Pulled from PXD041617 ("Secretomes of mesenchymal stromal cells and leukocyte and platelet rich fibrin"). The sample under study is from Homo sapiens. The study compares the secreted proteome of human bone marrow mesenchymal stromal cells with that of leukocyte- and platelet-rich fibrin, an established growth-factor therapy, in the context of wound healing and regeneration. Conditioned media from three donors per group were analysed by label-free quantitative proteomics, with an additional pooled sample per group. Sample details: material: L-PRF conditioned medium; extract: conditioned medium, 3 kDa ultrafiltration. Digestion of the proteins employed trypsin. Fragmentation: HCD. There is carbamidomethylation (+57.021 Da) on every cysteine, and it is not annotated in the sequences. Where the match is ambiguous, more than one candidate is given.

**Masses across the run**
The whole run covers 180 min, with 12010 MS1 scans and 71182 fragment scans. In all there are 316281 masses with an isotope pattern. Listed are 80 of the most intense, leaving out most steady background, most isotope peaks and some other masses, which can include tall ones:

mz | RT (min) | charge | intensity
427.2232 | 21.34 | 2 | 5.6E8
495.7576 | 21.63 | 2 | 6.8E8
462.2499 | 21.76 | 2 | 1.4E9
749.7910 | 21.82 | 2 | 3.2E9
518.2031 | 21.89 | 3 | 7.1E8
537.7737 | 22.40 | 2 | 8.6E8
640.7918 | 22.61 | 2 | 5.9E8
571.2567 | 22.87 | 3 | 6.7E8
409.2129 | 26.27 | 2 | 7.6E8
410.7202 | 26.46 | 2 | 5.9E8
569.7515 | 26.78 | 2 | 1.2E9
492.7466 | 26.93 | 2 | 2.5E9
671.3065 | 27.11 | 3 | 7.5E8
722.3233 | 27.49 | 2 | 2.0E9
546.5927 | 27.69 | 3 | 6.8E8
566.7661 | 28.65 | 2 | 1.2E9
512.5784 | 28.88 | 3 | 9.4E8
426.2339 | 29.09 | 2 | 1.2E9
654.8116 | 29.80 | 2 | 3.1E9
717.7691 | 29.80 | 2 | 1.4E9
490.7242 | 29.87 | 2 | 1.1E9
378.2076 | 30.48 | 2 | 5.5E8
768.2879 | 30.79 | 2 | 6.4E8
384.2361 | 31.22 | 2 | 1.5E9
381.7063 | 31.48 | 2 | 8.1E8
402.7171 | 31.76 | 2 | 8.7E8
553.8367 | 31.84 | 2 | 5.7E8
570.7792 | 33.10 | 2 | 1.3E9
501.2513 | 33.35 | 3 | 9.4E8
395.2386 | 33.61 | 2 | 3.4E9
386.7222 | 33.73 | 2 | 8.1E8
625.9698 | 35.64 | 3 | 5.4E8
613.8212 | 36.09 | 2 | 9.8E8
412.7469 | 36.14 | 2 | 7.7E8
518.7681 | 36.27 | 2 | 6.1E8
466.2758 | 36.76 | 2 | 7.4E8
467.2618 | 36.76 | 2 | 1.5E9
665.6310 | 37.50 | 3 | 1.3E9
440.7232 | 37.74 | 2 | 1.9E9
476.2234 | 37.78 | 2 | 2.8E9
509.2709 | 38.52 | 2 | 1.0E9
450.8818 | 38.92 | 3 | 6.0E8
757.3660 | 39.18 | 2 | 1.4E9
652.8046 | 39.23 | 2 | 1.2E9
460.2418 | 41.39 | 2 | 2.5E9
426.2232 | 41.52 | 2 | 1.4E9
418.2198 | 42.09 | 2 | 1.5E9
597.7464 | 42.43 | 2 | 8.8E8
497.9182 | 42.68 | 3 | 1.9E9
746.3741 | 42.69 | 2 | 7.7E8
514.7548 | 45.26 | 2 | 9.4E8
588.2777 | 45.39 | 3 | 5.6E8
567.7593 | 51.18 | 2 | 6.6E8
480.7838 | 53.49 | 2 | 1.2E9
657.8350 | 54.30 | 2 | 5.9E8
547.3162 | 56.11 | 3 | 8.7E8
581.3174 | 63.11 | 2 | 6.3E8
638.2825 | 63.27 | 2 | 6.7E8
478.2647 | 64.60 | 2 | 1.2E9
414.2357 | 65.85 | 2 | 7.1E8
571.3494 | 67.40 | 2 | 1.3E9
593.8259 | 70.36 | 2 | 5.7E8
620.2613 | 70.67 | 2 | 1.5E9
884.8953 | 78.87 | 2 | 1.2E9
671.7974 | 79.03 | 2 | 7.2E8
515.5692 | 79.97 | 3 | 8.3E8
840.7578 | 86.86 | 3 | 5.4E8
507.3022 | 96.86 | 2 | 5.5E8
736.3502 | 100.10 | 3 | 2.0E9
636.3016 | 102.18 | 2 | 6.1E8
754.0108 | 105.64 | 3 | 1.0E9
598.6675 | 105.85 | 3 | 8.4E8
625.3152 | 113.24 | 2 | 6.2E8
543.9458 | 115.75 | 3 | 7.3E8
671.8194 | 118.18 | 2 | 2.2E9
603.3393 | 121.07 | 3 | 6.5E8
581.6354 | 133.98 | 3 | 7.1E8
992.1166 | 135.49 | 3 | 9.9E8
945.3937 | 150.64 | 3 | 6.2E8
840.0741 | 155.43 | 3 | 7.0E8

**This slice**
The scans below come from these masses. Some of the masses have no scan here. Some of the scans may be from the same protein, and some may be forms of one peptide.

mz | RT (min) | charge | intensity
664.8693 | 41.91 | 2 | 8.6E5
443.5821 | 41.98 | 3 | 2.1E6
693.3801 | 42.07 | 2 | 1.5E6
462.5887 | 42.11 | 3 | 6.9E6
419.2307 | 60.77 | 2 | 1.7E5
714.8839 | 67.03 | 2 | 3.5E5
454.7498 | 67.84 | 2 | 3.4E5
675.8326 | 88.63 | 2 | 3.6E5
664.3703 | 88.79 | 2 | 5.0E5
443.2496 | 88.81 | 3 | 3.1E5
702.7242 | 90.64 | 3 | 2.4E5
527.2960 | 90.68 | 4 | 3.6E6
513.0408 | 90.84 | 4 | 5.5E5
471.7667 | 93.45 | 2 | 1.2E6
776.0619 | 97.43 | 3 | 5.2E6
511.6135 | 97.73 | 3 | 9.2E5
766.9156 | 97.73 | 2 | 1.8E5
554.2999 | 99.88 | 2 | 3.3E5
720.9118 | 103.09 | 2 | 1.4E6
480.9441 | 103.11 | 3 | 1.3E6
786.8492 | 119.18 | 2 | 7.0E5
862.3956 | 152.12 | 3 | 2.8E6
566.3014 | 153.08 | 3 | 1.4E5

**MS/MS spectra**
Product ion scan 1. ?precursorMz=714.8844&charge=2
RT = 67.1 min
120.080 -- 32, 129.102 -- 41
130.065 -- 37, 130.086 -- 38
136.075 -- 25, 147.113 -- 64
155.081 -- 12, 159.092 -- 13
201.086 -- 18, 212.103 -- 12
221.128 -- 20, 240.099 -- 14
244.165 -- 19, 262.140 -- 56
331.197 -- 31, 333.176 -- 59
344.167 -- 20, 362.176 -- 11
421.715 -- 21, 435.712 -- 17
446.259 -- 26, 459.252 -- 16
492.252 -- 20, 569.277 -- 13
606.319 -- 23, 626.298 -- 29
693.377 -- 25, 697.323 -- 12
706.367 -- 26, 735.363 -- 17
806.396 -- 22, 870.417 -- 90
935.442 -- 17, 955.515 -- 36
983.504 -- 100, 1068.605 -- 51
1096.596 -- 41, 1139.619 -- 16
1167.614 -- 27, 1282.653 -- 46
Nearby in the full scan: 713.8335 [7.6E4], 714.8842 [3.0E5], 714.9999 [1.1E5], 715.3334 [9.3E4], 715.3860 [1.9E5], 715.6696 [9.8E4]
Likeliest peptide: (carb)-GSRPQGPFLIADK
Estimated confidence: possible, 40%
Protein: Matrix metalloproteinase-9 (MMP9, P14780), if the peptide is right
Peaks accounted for:
- 983.504: b9
- 870.417: b8
- 147.113: y1
- 333.176: y3
- 262.140: y2
- 1282.653: b12
- 1096.596: b10
- 129.102: y1-H2O
- 130.086: y1-NH3
- 120.080: imm(F)
- 626.298: b6
- 1167.614: b11
- 446.259: y4
- 706.367: precursor-NH3 2+
- 492.252: b9 2+
- 344.167: b3
- 435.712: b8 2+
- 569.277: b5
- 155.081: int(GP)
- 362.176: b7 2+

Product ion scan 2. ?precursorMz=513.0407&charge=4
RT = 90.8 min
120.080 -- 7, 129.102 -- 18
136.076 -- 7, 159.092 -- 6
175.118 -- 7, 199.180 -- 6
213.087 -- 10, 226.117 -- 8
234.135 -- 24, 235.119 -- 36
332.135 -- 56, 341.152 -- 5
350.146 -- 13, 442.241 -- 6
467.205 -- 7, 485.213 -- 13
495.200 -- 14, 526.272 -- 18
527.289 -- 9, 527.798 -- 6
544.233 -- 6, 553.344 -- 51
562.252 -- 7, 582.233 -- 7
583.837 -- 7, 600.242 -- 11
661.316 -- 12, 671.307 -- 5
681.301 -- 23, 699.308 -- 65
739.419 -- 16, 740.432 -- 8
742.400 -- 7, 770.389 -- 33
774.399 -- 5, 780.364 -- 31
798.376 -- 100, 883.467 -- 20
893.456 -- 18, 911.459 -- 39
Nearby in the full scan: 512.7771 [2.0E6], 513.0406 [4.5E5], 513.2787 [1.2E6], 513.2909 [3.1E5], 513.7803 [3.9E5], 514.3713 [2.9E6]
Likeliest peptide: SRPQGPFLIADKWPALPR
Estimated confidence: probable, 90%
Protein: Matrix metalloproteinase-9 (MMP9, P14780)
Peaks accounted for:
- 553.344: y5
- 770.389: b7
- 883.467: b8
- 526.272: b5
- 739.419: y6
- 527.289: y9 2+
- 120.080: imm(F)
- 742.400: a7
- 583.837: y10 2+
- 175.118: y1
- 442.241: b8 2+
- 159.092: imm(W)

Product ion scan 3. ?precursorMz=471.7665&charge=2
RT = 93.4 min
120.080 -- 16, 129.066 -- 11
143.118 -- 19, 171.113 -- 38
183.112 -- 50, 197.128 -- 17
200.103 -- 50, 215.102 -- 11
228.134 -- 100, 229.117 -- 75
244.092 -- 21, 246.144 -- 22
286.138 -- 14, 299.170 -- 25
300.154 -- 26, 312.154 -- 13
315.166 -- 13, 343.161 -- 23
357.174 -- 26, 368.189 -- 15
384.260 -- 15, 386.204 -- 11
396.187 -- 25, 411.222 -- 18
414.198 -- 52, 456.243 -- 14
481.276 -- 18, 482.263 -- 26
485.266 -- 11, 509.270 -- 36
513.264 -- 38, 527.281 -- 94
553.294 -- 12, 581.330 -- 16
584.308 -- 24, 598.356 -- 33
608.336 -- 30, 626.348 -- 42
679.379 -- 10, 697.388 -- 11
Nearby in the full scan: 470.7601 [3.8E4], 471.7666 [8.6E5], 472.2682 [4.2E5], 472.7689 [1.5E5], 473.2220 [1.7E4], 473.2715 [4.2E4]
Likeliest peptide: LGLGADVAQV
Estimated confidence: likely, 80%
Protein: Matrix metalloproteinase-9 (MMP9, P14780), if the peptide is right
Peaks accounted for:
- 228.134: y2-H2O
- 527.281: b6
- 229.117: y2-NH3
- 414.198: int(DVAQ)
- 200.103: int(AQ)
- 626.348: b7
- 171.113: b2
- 513.264: y5-H2O
- 509.270: b6-H2O
- 598.356: a7
- 608.336: b7-H2O
- 300.154: y3-NH3
- 357.174: int(LGAD)
- 299.170: y3-H2O
- 584.308: y6-H2O
- 343.161: int(GADV)
- 246.144: y2
- 244.092: int(GAD)
- 143.118: a2
- 286.138: int(ADV)
- 697.388: b8
- 129.066: int(GA)
- 215.102: int(DV)
- 679.379: b8-H2O

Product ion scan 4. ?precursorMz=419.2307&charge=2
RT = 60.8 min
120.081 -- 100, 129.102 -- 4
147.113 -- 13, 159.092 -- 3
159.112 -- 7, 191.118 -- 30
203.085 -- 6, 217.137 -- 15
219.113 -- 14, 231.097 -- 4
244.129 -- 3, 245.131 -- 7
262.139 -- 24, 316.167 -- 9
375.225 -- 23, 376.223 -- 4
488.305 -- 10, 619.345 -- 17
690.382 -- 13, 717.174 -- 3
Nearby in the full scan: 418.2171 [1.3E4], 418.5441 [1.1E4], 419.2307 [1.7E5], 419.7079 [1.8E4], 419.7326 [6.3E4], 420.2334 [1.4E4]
Likeliest peptide: FAMIIDK
Estimated confidence: confident, 99%
Protein: Poly(rC)-binding protein 1 (PCBP1, Q15365) (or a close relative)
Peaks accounted for:
- 120.081: imm(F)
- 191.118: a2
- 262.139: y2
- 375.225: y3
- 619.345: y5
- 217.137: int(MI-CO)
- 219.113: b2
- 690.382: y6
- 147.113: y1
- 488.305: y4
- 316.167: int(AMI)
- 245.131: int(MI)
- 203.085: int(AM)
- 129.102: y1-H2O
- 244.129: y2-H2O

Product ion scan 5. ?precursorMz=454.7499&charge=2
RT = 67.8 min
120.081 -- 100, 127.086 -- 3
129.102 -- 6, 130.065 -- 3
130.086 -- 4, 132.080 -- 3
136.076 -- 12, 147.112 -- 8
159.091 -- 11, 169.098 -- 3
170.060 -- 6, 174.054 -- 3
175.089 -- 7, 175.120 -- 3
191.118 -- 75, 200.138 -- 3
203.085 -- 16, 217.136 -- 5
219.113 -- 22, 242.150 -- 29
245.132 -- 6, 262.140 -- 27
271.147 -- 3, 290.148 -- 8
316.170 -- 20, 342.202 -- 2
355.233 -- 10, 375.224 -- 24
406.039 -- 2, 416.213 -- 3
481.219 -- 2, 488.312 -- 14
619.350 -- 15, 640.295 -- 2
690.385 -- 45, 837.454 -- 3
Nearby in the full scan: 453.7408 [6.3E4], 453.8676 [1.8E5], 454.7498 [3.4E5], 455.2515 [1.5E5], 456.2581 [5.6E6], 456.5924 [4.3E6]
Relative to scan 4, this peptide measures about 71.04 Da heavier. Recurring here: that scan's y1, y2, y3, y4, y5 and y6. Moved by the same mass: that scan's b2 to 290.148 (b3 here).
Likeliest peptide: AFAMIIDK
Estimated confidence: confident, 99%
Protein: Poly(rC)-binding protein 1 (PCBP1, Q15365) (or a close relative)
Peaks accounted for:
- 120.081: imm(F)
- 191.118: a2
- 690.385: y6
- 262.140: y2
- 375.224: y3
- 219.113: b2
- 316.170: int(AMI)
- 203.085: int(AM)
- 619.350: y5
- 488.312: y4
- 290.148: b3
- 147.112: y1
- 175.089: int(AM-CO)
- 129.102: y1-H2O
- 245.132: int(MI)
- 217.136: int(MI-CO)
- 130.086: y1-NH3
- 837.454: y7
- 342.202: int(IID)

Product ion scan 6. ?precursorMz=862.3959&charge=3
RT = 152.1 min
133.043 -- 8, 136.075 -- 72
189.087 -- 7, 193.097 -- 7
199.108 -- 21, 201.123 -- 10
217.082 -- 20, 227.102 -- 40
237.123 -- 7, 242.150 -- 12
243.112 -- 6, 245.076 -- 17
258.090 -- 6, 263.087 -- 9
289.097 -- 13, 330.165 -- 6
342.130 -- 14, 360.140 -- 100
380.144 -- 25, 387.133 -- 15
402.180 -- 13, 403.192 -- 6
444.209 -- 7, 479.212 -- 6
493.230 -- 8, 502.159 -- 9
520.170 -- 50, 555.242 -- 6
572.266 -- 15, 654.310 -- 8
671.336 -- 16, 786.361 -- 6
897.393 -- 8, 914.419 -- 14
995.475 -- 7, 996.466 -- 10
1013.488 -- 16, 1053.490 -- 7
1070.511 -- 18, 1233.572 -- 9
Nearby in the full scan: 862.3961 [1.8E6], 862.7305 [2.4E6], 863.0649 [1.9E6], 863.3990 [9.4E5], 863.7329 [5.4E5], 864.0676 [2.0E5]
Likeliest peptide: SELNQVDQVGYVTYDILQCPED
Estimated confidence: confident, 99%
Protein: Matrix metalloproteinase-9 (MMP9, P14780)
Peaks accounted for:
- 360.140: y3
- 136.075: imm(Y)
- 520.170: y4
- 227.102: int(PE)
- 380.144: int(TYD)
- 199.108: int(PE-CO)
- 217.082: b2
- 1070.511: b10
- 245.076: y2-H2O
- 1013.488: b9
- 671.336: b6
- 387.133: int(CPE)
- 572.266: b5
- 914.419: b8
- 342.130: y3-H2O
- 402.180: int(LQC)
- 289.097: int(QC)
- 242.150: int(LQ)
- 201.123: int(VT)
- 996.466: b9-NH3
- 263.087: y2
- 1233.572: b11
- 502.159: y4-H2O
- 493.230: int(TYDI)
- 897.393: b8-NH3
- 654.310: b6-NH3
- 133.043: imm(C(cam))
- 444.209: b4
- 189.087: a2
- 995.475: b9-H2O
- 1053.490: b10-NH3
- 479.212: int(VTYD)
- 786.361: b7
- 330.165: b3
- 555.242: b5-NH3
- 258.090: int(CP)

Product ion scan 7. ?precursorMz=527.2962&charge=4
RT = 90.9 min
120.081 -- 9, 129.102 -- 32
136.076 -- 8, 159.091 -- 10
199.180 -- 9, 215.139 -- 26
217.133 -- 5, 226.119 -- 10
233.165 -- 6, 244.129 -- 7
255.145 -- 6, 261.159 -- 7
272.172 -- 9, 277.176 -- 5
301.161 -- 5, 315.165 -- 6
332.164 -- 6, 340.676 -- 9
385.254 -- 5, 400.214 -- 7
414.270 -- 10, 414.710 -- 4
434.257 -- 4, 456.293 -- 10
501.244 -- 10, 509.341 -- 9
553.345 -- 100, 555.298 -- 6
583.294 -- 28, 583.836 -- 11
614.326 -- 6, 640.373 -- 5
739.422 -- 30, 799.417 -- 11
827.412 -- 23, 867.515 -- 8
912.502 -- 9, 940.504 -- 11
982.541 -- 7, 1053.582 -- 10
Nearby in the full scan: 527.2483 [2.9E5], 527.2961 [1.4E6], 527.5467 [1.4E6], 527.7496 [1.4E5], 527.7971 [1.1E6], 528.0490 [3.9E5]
Against scan 2, the neutral mass is about 57.02 Da heavier. Shared peaks include that scan's y5, y6 and y10 2+. Moved by the same mass: scan 2's b5 to 583.294 (b6 here), b7 to 827.412 (b8 here), b8 to 940.504 (b9 here).
Likeliest peptide: GSRPQGPFLIADKWPALPR
Estimated confidence: confident, 99%
Protein: Matrix metalloproteinase-9 (MMP9, P14780)
Peaks accounted for:
- 553.345: y5
- 739.422: y6
- 583.294: b6
- 827.412: b8
- 940.504: b9
- 583.836: y10 2+
- 799.417: a8
- 501.244: int(ADKW)
- 159.091: imm(W)
- 1053.582: b10
- 226.119: int(PQ)
- 456.293: y4
- 340.676: b7 2+
- 272.172: y2
- 120.081: imm(F)
- 912.502: a9
- 867.515: y7
- 261.159: int(FL)
- 244.129: int(DK)
- 982.541: y8
- 233.165: int(FL-CO)
- 332.164: b7-NH3 2+
- 255.145: y2-NH3
- 555.298: a6
- 315.165: int(ADK)
- 277.176: y5 2+
- 301.161: b3
- 640.373: y11 2+
- 385.254: y3
- 434.257: y7 2+

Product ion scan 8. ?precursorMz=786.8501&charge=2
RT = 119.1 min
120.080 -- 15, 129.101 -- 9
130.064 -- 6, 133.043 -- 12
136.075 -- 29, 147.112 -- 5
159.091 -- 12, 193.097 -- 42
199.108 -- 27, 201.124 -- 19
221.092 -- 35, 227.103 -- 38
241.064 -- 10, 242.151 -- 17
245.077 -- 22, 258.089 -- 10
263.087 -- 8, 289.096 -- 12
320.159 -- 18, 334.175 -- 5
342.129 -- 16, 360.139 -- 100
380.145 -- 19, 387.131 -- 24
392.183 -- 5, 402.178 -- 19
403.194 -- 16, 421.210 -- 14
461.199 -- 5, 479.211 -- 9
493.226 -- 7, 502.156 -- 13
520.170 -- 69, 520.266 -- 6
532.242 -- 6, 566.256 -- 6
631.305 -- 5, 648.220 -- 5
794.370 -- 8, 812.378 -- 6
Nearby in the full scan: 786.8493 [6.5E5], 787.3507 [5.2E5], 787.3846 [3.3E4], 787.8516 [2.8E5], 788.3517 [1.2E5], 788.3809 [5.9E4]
Relative to scan 6, this peptide measures about 1012.48 Da lighter. Recurring here: scan 6's y2, y3 and y4. Shifted by that mass: scan 6's b11 to 221.092 (b2 here).
Likeliest peptide: GYVTYDILQCPED
Estimated confidence: confident, 99%
Protein: Matrix metalloproteinase-9 (MMP9, P14780)
Peaks accounted for:
- 360.139: y3
- 520.170: y4
- 193.097: a2
- 227.103: int(PE)
- 221.092: b2
- 136.075: imm(Y)
- 199.108: int(PE-CO)
- 387.131: int(CPE)
- 245.077: y2-H2O
- 380.145: int(TYD)
- 402.178: int(LQC)
- 201.124: int(VT)
- 320.159: b3
- 242.151: int(LQ)
- 403.194: b4-H2O
- 342.129: y3-H2O
- 421.210: b4
- 502.156: y4-H2O
- 289.096: int(QC)
- 133.043: imm(C(cam))
- 258.089: int(CP)
- 479.211: int(VTYD)
- 794.370: b7-H2O
- 263.087: y2
- 493.226: int(TYDI)
- 812.378: b7
- 566.256: b5-H2O
- 392.183: int(YDI)
- 648.220: y5

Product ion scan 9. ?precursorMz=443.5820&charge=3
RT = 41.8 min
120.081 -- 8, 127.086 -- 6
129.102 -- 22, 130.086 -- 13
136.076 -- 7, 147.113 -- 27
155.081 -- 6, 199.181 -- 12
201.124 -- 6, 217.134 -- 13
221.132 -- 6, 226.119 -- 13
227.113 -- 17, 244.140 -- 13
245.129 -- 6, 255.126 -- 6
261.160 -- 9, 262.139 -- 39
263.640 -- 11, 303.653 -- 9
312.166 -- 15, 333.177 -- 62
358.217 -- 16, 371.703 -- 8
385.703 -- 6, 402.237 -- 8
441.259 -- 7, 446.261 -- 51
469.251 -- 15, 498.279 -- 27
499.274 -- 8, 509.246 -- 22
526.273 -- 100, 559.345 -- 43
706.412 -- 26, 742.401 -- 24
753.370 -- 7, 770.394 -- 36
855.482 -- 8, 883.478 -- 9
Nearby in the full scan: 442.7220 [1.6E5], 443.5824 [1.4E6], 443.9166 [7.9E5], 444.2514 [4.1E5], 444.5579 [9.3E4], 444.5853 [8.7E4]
Against scan 2, this peptide measures about 720.41 Da lighter. The peaks in common include scan 2's b5, b7 and b8.
Likeliest peptide: SRPQGPFLIADK
Estimated confidence: confident, 99%
Protein: Matrix metalloproteinase-9 (MMP9, P14780)
Peaks accounted for:
- 526.273: b5
- 333.177: y3
- 446.261: y4
- 559.345: y5
- 262.139: y2
- 770.394: b7
- 498.279: a5
- 147.113: y1
- 706.412: y6
- 742.401: a7
- 129.102: y1-H2O
- 509.246: b5-NH3
- 227.113: b2-NH3
- 312.166: b6 2+
- 469.251: b4
- 244.140: b2
- 130.086: y1-NH3
- 226.119: int(PQ)
- 217.134: int(PF-CO)
- 263.640: b5 2+
- 883.478: b8
- 261.160: int(FL)
- 303.653: b6-NH3 2+
- 402.237: y7 2+
- 120.081: imm(F)
- 855.482: a8
- 441.259: a4
- 753.370: b7-NH3
- 255.126: b5-NH3 2+
- 127.086: int(GP-CO)
- 245.129: int(PF)
- 155.081: int(GP)
- 385.703: b7 2+

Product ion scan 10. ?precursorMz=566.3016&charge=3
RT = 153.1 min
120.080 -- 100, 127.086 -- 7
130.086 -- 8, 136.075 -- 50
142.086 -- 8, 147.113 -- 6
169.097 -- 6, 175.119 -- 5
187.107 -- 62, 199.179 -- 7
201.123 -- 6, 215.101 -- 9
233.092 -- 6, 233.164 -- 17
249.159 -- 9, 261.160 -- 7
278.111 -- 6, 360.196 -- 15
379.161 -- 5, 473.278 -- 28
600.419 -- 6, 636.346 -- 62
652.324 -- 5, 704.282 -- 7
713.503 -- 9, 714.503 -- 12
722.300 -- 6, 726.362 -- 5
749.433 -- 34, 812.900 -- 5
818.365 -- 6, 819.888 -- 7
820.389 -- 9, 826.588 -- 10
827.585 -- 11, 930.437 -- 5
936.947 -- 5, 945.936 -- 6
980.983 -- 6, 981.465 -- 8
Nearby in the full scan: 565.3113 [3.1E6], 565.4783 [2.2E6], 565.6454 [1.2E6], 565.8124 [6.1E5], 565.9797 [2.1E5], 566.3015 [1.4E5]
Likeliest peptide: YNTLDDLLLYINAR
Estimated confidence: confident, 99%
Protein: Olfactomedin-4 (OLFM4, Q6UX06)
Peaks accounted for:
- 636.346: y5
- 136.075: imm(Y)
- 749.433: y6
- 473.278: y4
- 360.196: y3
- 704.282: b6-H2O
- 722.300: b6
- 278.111: b2
- 818.365: b7-NH3
- 175.119: y1
- 379.161: b3

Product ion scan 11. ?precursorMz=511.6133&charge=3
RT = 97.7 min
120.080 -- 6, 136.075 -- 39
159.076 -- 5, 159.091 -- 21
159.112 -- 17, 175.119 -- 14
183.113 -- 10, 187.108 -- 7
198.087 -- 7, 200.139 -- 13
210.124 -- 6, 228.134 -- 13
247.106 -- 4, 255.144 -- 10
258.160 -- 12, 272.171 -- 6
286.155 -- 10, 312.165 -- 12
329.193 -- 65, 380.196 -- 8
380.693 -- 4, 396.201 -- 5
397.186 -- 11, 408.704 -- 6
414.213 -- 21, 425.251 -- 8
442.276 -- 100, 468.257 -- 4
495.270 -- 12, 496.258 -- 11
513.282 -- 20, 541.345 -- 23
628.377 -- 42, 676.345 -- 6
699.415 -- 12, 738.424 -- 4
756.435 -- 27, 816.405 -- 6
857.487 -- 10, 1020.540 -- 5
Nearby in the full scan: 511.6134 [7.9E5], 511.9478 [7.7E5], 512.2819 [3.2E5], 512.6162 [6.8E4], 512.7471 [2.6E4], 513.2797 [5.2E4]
Likeliest peptide: QVWVYTGASVLGPR
Estimated confidence: confident, 99%
Protein: Matrix metalloproteinase-9 (MMP9, P14780)
Peaks accounted for:
- 442.276: y4
- 329.193: y3
- 628.377: y6
- 136.075: imm(Y)
- 756.435: y8
- 541.345: y5
- 159.091: imm(W)
- 414.213: b3
- 513.282: b4
- 159.112: int(SV-CO)
- 175.119: y1
- 200.139: a2
- 228.134: b2
- 312.165: y3-NH3
- 495.270: b4-H2O
- 699.415: y7
- 258.160: int(VW-CO)
- 397.186: b3-NH3
- 496.258: b4-NH3
- 286.155: int(VW)
- 857.487: y9
- 255.144: y2-NH3
- 425.251: y4-NH3
- 187.108: int(SV)
- 676.345: b5
- 272.171: y2
- 210.124: b2-H2O
- 816.405: b7-H2O
- 396.201: b3-H2O
- 159.076: int(TG)
- 1020.540: y10
- 738.424: y8-H2O

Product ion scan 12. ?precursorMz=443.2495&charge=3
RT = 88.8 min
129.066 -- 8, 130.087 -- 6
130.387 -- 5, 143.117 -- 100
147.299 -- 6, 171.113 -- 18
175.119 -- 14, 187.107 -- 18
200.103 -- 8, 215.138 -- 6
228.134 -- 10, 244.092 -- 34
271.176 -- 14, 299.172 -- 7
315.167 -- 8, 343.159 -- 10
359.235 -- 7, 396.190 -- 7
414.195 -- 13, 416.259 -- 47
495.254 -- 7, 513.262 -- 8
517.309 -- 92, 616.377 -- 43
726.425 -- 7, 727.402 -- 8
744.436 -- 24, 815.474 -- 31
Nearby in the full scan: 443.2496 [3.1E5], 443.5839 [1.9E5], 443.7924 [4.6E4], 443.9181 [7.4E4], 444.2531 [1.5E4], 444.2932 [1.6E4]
Likeliest peptide: GLGADVAQVTGALR
Estimated confidence: confident, 99%
Protein: Matrix metalloproteinase-9 (MMP9, P14780)
Peaks accounted for:
- 143.117: a2
- 517.309: y5
- 416.259: y4
- 616.377: y6
- 244.092: int(GAD)
- 815.474: y8
- 744.436: y7
- 171.113: b2
- 271.176: y2-NH3
- 175.119: y1
- 414.195: b5
- 228.134: b3
- 343.159: int(GADV)
- 727.402: y7-NH3
- 513.262: b6
- 129.066: int(GA)
- 200.103: int(AQ)
- 299.172: b4
- 726.425: y7-H2O
- 495.254: b6-H2O
- 396.190: b5-H2O
- 359.235: y3

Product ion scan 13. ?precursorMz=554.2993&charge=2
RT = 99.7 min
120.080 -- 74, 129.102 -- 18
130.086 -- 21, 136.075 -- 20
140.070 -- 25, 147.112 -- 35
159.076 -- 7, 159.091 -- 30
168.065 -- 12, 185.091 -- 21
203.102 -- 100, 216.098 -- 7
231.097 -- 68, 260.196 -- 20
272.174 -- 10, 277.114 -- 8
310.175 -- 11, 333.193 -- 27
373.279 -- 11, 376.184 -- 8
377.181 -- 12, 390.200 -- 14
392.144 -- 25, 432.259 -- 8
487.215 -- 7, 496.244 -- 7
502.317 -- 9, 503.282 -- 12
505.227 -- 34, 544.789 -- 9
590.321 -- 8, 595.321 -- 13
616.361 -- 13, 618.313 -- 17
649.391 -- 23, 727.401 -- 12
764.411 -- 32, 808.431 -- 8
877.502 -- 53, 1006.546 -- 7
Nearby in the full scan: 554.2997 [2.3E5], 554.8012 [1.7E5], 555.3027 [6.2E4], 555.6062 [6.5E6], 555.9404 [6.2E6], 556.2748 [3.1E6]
Likeliest peptide: TELDFELIK
Estimated confidence: confident, 99%
Protein: Olfactomedin-4 (OLFM4, Q6UX06)
Peaks accounted for:
- 203.102: a2
- 120.080: imm(F)
- 231.097: b2
- 877.502: y7
- 147.112: y1
- 505.227: int(ELDF)
- 764.411: y6
- 392.144: int(DFE)
- 649.391: y5
- 130.086: y1-NH3
- 260.196: y2
- 129.102: y1-H2O
- 390.200: int(FEL)
- 503.282: int(FELI)
- 373.279: y3
- 502.317: y4
- 376.184: int(LDF)
- 1006.546: y8

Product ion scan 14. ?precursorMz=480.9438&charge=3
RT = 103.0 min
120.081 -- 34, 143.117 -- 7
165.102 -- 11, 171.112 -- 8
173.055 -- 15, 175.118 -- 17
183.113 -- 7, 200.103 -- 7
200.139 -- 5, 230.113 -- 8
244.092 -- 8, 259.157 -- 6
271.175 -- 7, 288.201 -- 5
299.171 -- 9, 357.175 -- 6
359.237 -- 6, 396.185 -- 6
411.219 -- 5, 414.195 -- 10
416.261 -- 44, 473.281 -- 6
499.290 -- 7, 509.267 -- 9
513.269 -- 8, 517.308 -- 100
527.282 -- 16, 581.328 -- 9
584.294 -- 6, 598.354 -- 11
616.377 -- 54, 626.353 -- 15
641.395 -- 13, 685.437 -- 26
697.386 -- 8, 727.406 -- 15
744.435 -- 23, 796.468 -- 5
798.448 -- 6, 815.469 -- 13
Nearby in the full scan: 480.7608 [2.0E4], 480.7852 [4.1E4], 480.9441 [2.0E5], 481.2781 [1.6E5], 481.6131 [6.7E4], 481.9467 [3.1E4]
Compared with scan 12, the neutral mass is about 113.08 Da heavier. Recurring here: that scan's y1, y3, y4, y5, y6, y7 and y8. Moved by the same mass: that scan's b5 to 527.282 (b6 here), b6 to 626.353 (b7 here).
Likeliest peptide: LGLGADVAQVTGALR
Estimated confidence: confident, 99%
Protein: Matrix metalloproteinase-9 (MMP9, P14780)
Peaks accounted for:
- 517.308: y5
- 616.377: y6
- 416.261: y4
- 744.435: y7
- 175.118: y1
- 527.282: b6
- 626.353: b7
- 727.406: y7-NH3
- 815.469: y8
- 598.354: a7
- 414.195: int(DVAQ)
- 509.267: b6-H2O
- 299.171: int(VAQ)
- 697.386: b8
- 244.092: int(GAD)
- 171.112: b2
- 230.113: int(TGA)
- 271.175: y2-NH3
- 200.103: int(AQ)
- 143.117: a2
- 359.237: y3
- 798.448: y8-NH3
- 259.157: y5 2+
- 357.175: int(LGAD)
- 288.201: y2

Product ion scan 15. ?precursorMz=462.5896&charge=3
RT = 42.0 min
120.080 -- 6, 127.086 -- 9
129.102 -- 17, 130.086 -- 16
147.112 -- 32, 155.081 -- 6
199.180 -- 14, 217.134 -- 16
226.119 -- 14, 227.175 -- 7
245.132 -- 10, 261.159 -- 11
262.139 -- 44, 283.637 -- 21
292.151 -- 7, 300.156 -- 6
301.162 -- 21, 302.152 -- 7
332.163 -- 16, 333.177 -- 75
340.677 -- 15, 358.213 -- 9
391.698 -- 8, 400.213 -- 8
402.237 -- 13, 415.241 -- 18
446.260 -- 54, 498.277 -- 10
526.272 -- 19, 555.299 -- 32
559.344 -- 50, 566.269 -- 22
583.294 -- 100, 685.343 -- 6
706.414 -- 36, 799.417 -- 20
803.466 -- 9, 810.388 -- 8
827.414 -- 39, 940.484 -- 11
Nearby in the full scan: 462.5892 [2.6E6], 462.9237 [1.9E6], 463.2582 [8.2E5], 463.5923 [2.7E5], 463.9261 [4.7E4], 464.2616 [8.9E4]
Relative to scan 9, the neutral mass is about 57.02 Da heavier. Recurring here: that scan's y1, y2, y3, y4, y5, y6 and y7 2+. Shifted by that mass, divided by the ion's charge: that scan's b2 to 301.162 (b3 here), b4 to 526.272 (b5 here), b5 to 583.294 (b6 here), b5 2+ to 292.151 (b6 2+ here), b6 2+ to 340.677 (b7 2+ here).
Likeliest peptide: GSRPQGPFLIADK
Estimated confidence: confident, 99%
Protein: Matrix metalloproteinase-9 (MMP9, P14780)
Peaks accounted for:
- 583.294: b6
- 333.177: y3
- 446.260: y4
- 559.344: y5
- 262.139: y2
- 827.414: b8
- 706.414: y6
- 147.112: y1
- 555.299: a6
- 566.269: b6-NH3
- 301.162: b3
- 283.637: b6-NH3 2+
- 799.417: a8
- 526.272: b5
- 129.102: y1-H2O
- 332.163: b7-NH3 2+
- 130.086: y1-NH3
- 340.677: b7 2+
- 199.180: int(LI-CO)
- 226.119: int(PQ)
- 402.237: y7 2+
- 261.159: int(FL)
- 498.277: a5
- 358.213: int(PFL)
- 127.086: int(GP-CO)
- 803.466: y7
- 810.388: b8-NH3
- 227.175: int(LI)
- 292.151: b6 2+
- 302.152: int(GPF)
- 155.081: int(GP)
- 120.080: imm(F)
- 300.156: int(IAD)

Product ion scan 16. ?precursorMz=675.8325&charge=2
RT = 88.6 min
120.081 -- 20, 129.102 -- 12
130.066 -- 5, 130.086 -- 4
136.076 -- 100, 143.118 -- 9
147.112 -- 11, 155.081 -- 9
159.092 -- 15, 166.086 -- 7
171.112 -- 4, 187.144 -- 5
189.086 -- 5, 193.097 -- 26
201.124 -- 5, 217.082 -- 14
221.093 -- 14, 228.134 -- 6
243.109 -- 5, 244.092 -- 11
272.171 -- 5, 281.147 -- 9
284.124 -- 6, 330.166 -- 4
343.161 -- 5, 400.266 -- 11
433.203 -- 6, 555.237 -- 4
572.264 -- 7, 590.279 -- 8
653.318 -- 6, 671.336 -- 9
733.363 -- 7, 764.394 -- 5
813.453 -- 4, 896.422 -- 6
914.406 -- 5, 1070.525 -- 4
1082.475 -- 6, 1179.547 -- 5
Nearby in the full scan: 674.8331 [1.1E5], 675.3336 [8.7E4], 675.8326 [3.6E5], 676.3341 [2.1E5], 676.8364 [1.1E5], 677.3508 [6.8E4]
Against scan 6, the neutral mass is about 1234.52 Da lighter. Shared peaks include that scan's b2, b3, b5, b6, b8 and b10.
Likeliest peptide: SELNQVDQVGYV
Estimated confidence: confident, 99%
Protein: Matrix metalloproteinase-9 (MMP9, P14780)
Peaks accounted for:
- 136.076: imm(Y)
- 193.097: int(GY-CO)
- 217.082: b2
- 221.093: int(GY)
- 244.092: int(DQ)
- 281.147: y2
- 671.336: b6
- 572.264: b5
- 653.318: b6-H2O
- 228.134: int(LN)
- 896.422: b8-H2O
- 243.109: int(NQ)
- 189.086: a2
- 914.406: b8
- 343.161: int(QVD)
- 1070.525: b10
- 330.166: b3
- 555.237: b5-NH3

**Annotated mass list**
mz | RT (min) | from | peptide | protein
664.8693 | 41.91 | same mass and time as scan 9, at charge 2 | SRPQGPFLIADK | MMP9
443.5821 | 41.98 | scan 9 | SRPQGPFLIADK | MMP9
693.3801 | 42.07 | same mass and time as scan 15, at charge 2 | GSRPQGPFLIADK | MMP9
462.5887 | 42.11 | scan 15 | GSRPQGPFLIADK | MMP9
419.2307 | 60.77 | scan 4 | FAMIIDK | PCBP1 (or a close relative)
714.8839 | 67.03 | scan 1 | (carb)-GSRPQGPFLIADK (only a guess) | MMP9, if the peptide is right
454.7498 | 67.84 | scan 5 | AFAMIIDK | PCBP1 (or a close relative)
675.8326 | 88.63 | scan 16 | SELNQVDQVGYV | MMP9
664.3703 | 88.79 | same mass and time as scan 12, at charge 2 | GLGADVAQVTGALR | MMP9
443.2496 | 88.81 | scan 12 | GLGADVAQVTGALR | MMP9
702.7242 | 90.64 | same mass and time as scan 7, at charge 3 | GSRPQGPFLIADKWPALPR | MMP9
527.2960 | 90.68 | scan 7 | GSRPQGPFLIADKWPALPR | MMP9
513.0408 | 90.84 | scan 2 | SRPQGPFLIADKWPALPR | MMP9
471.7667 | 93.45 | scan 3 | LGLGADVAQV (uncertain) | MMP9, if the peptide is right
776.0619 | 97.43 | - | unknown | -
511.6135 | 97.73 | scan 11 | QVWVYTGASVLGPR | MMP9
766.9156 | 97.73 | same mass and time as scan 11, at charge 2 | QVWVYTGASVLGPR | MMP9
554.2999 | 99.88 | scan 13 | TELDFELIK | OLFM4
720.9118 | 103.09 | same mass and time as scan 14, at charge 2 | LGLGADVAQVTGALR | MMP9
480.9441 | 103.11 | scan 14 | LGLGADVAQVTGALR | MMP9
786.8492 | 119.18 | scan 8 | GYVTYDILQCPED | MMP9
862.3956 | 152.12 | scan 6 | SELNQVDQVGYVTYDILQCPED | MMP9
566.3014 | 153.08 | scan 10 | YNTLDDLLLYINAR | OLFM4

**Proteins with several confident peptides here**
- Scans 2, 6, 7, 8, 9, 11, 12, 14, 15 and 16: 10 peptides of Matrix metalloproteinase-9 (MMP9, P14780). These scans cover residues 547-565, 586-599, 604-618 and 686-707 of its 707 residues. Scans 1 and 3 may belong here too.
- Scans 4 and 5: 2 peptides of Poly(rC)-binding protein 1 (PCBP1, Q15365). These scans cover residues 71-78 of its 356 residues. Each could also come from a close relative.
- Scans 10 and 13: 2 peptides of Olfactomedin-4 (OLFM4, Q6UX06). These scans cover residues 152-160 and 306-319 of its 510 residues.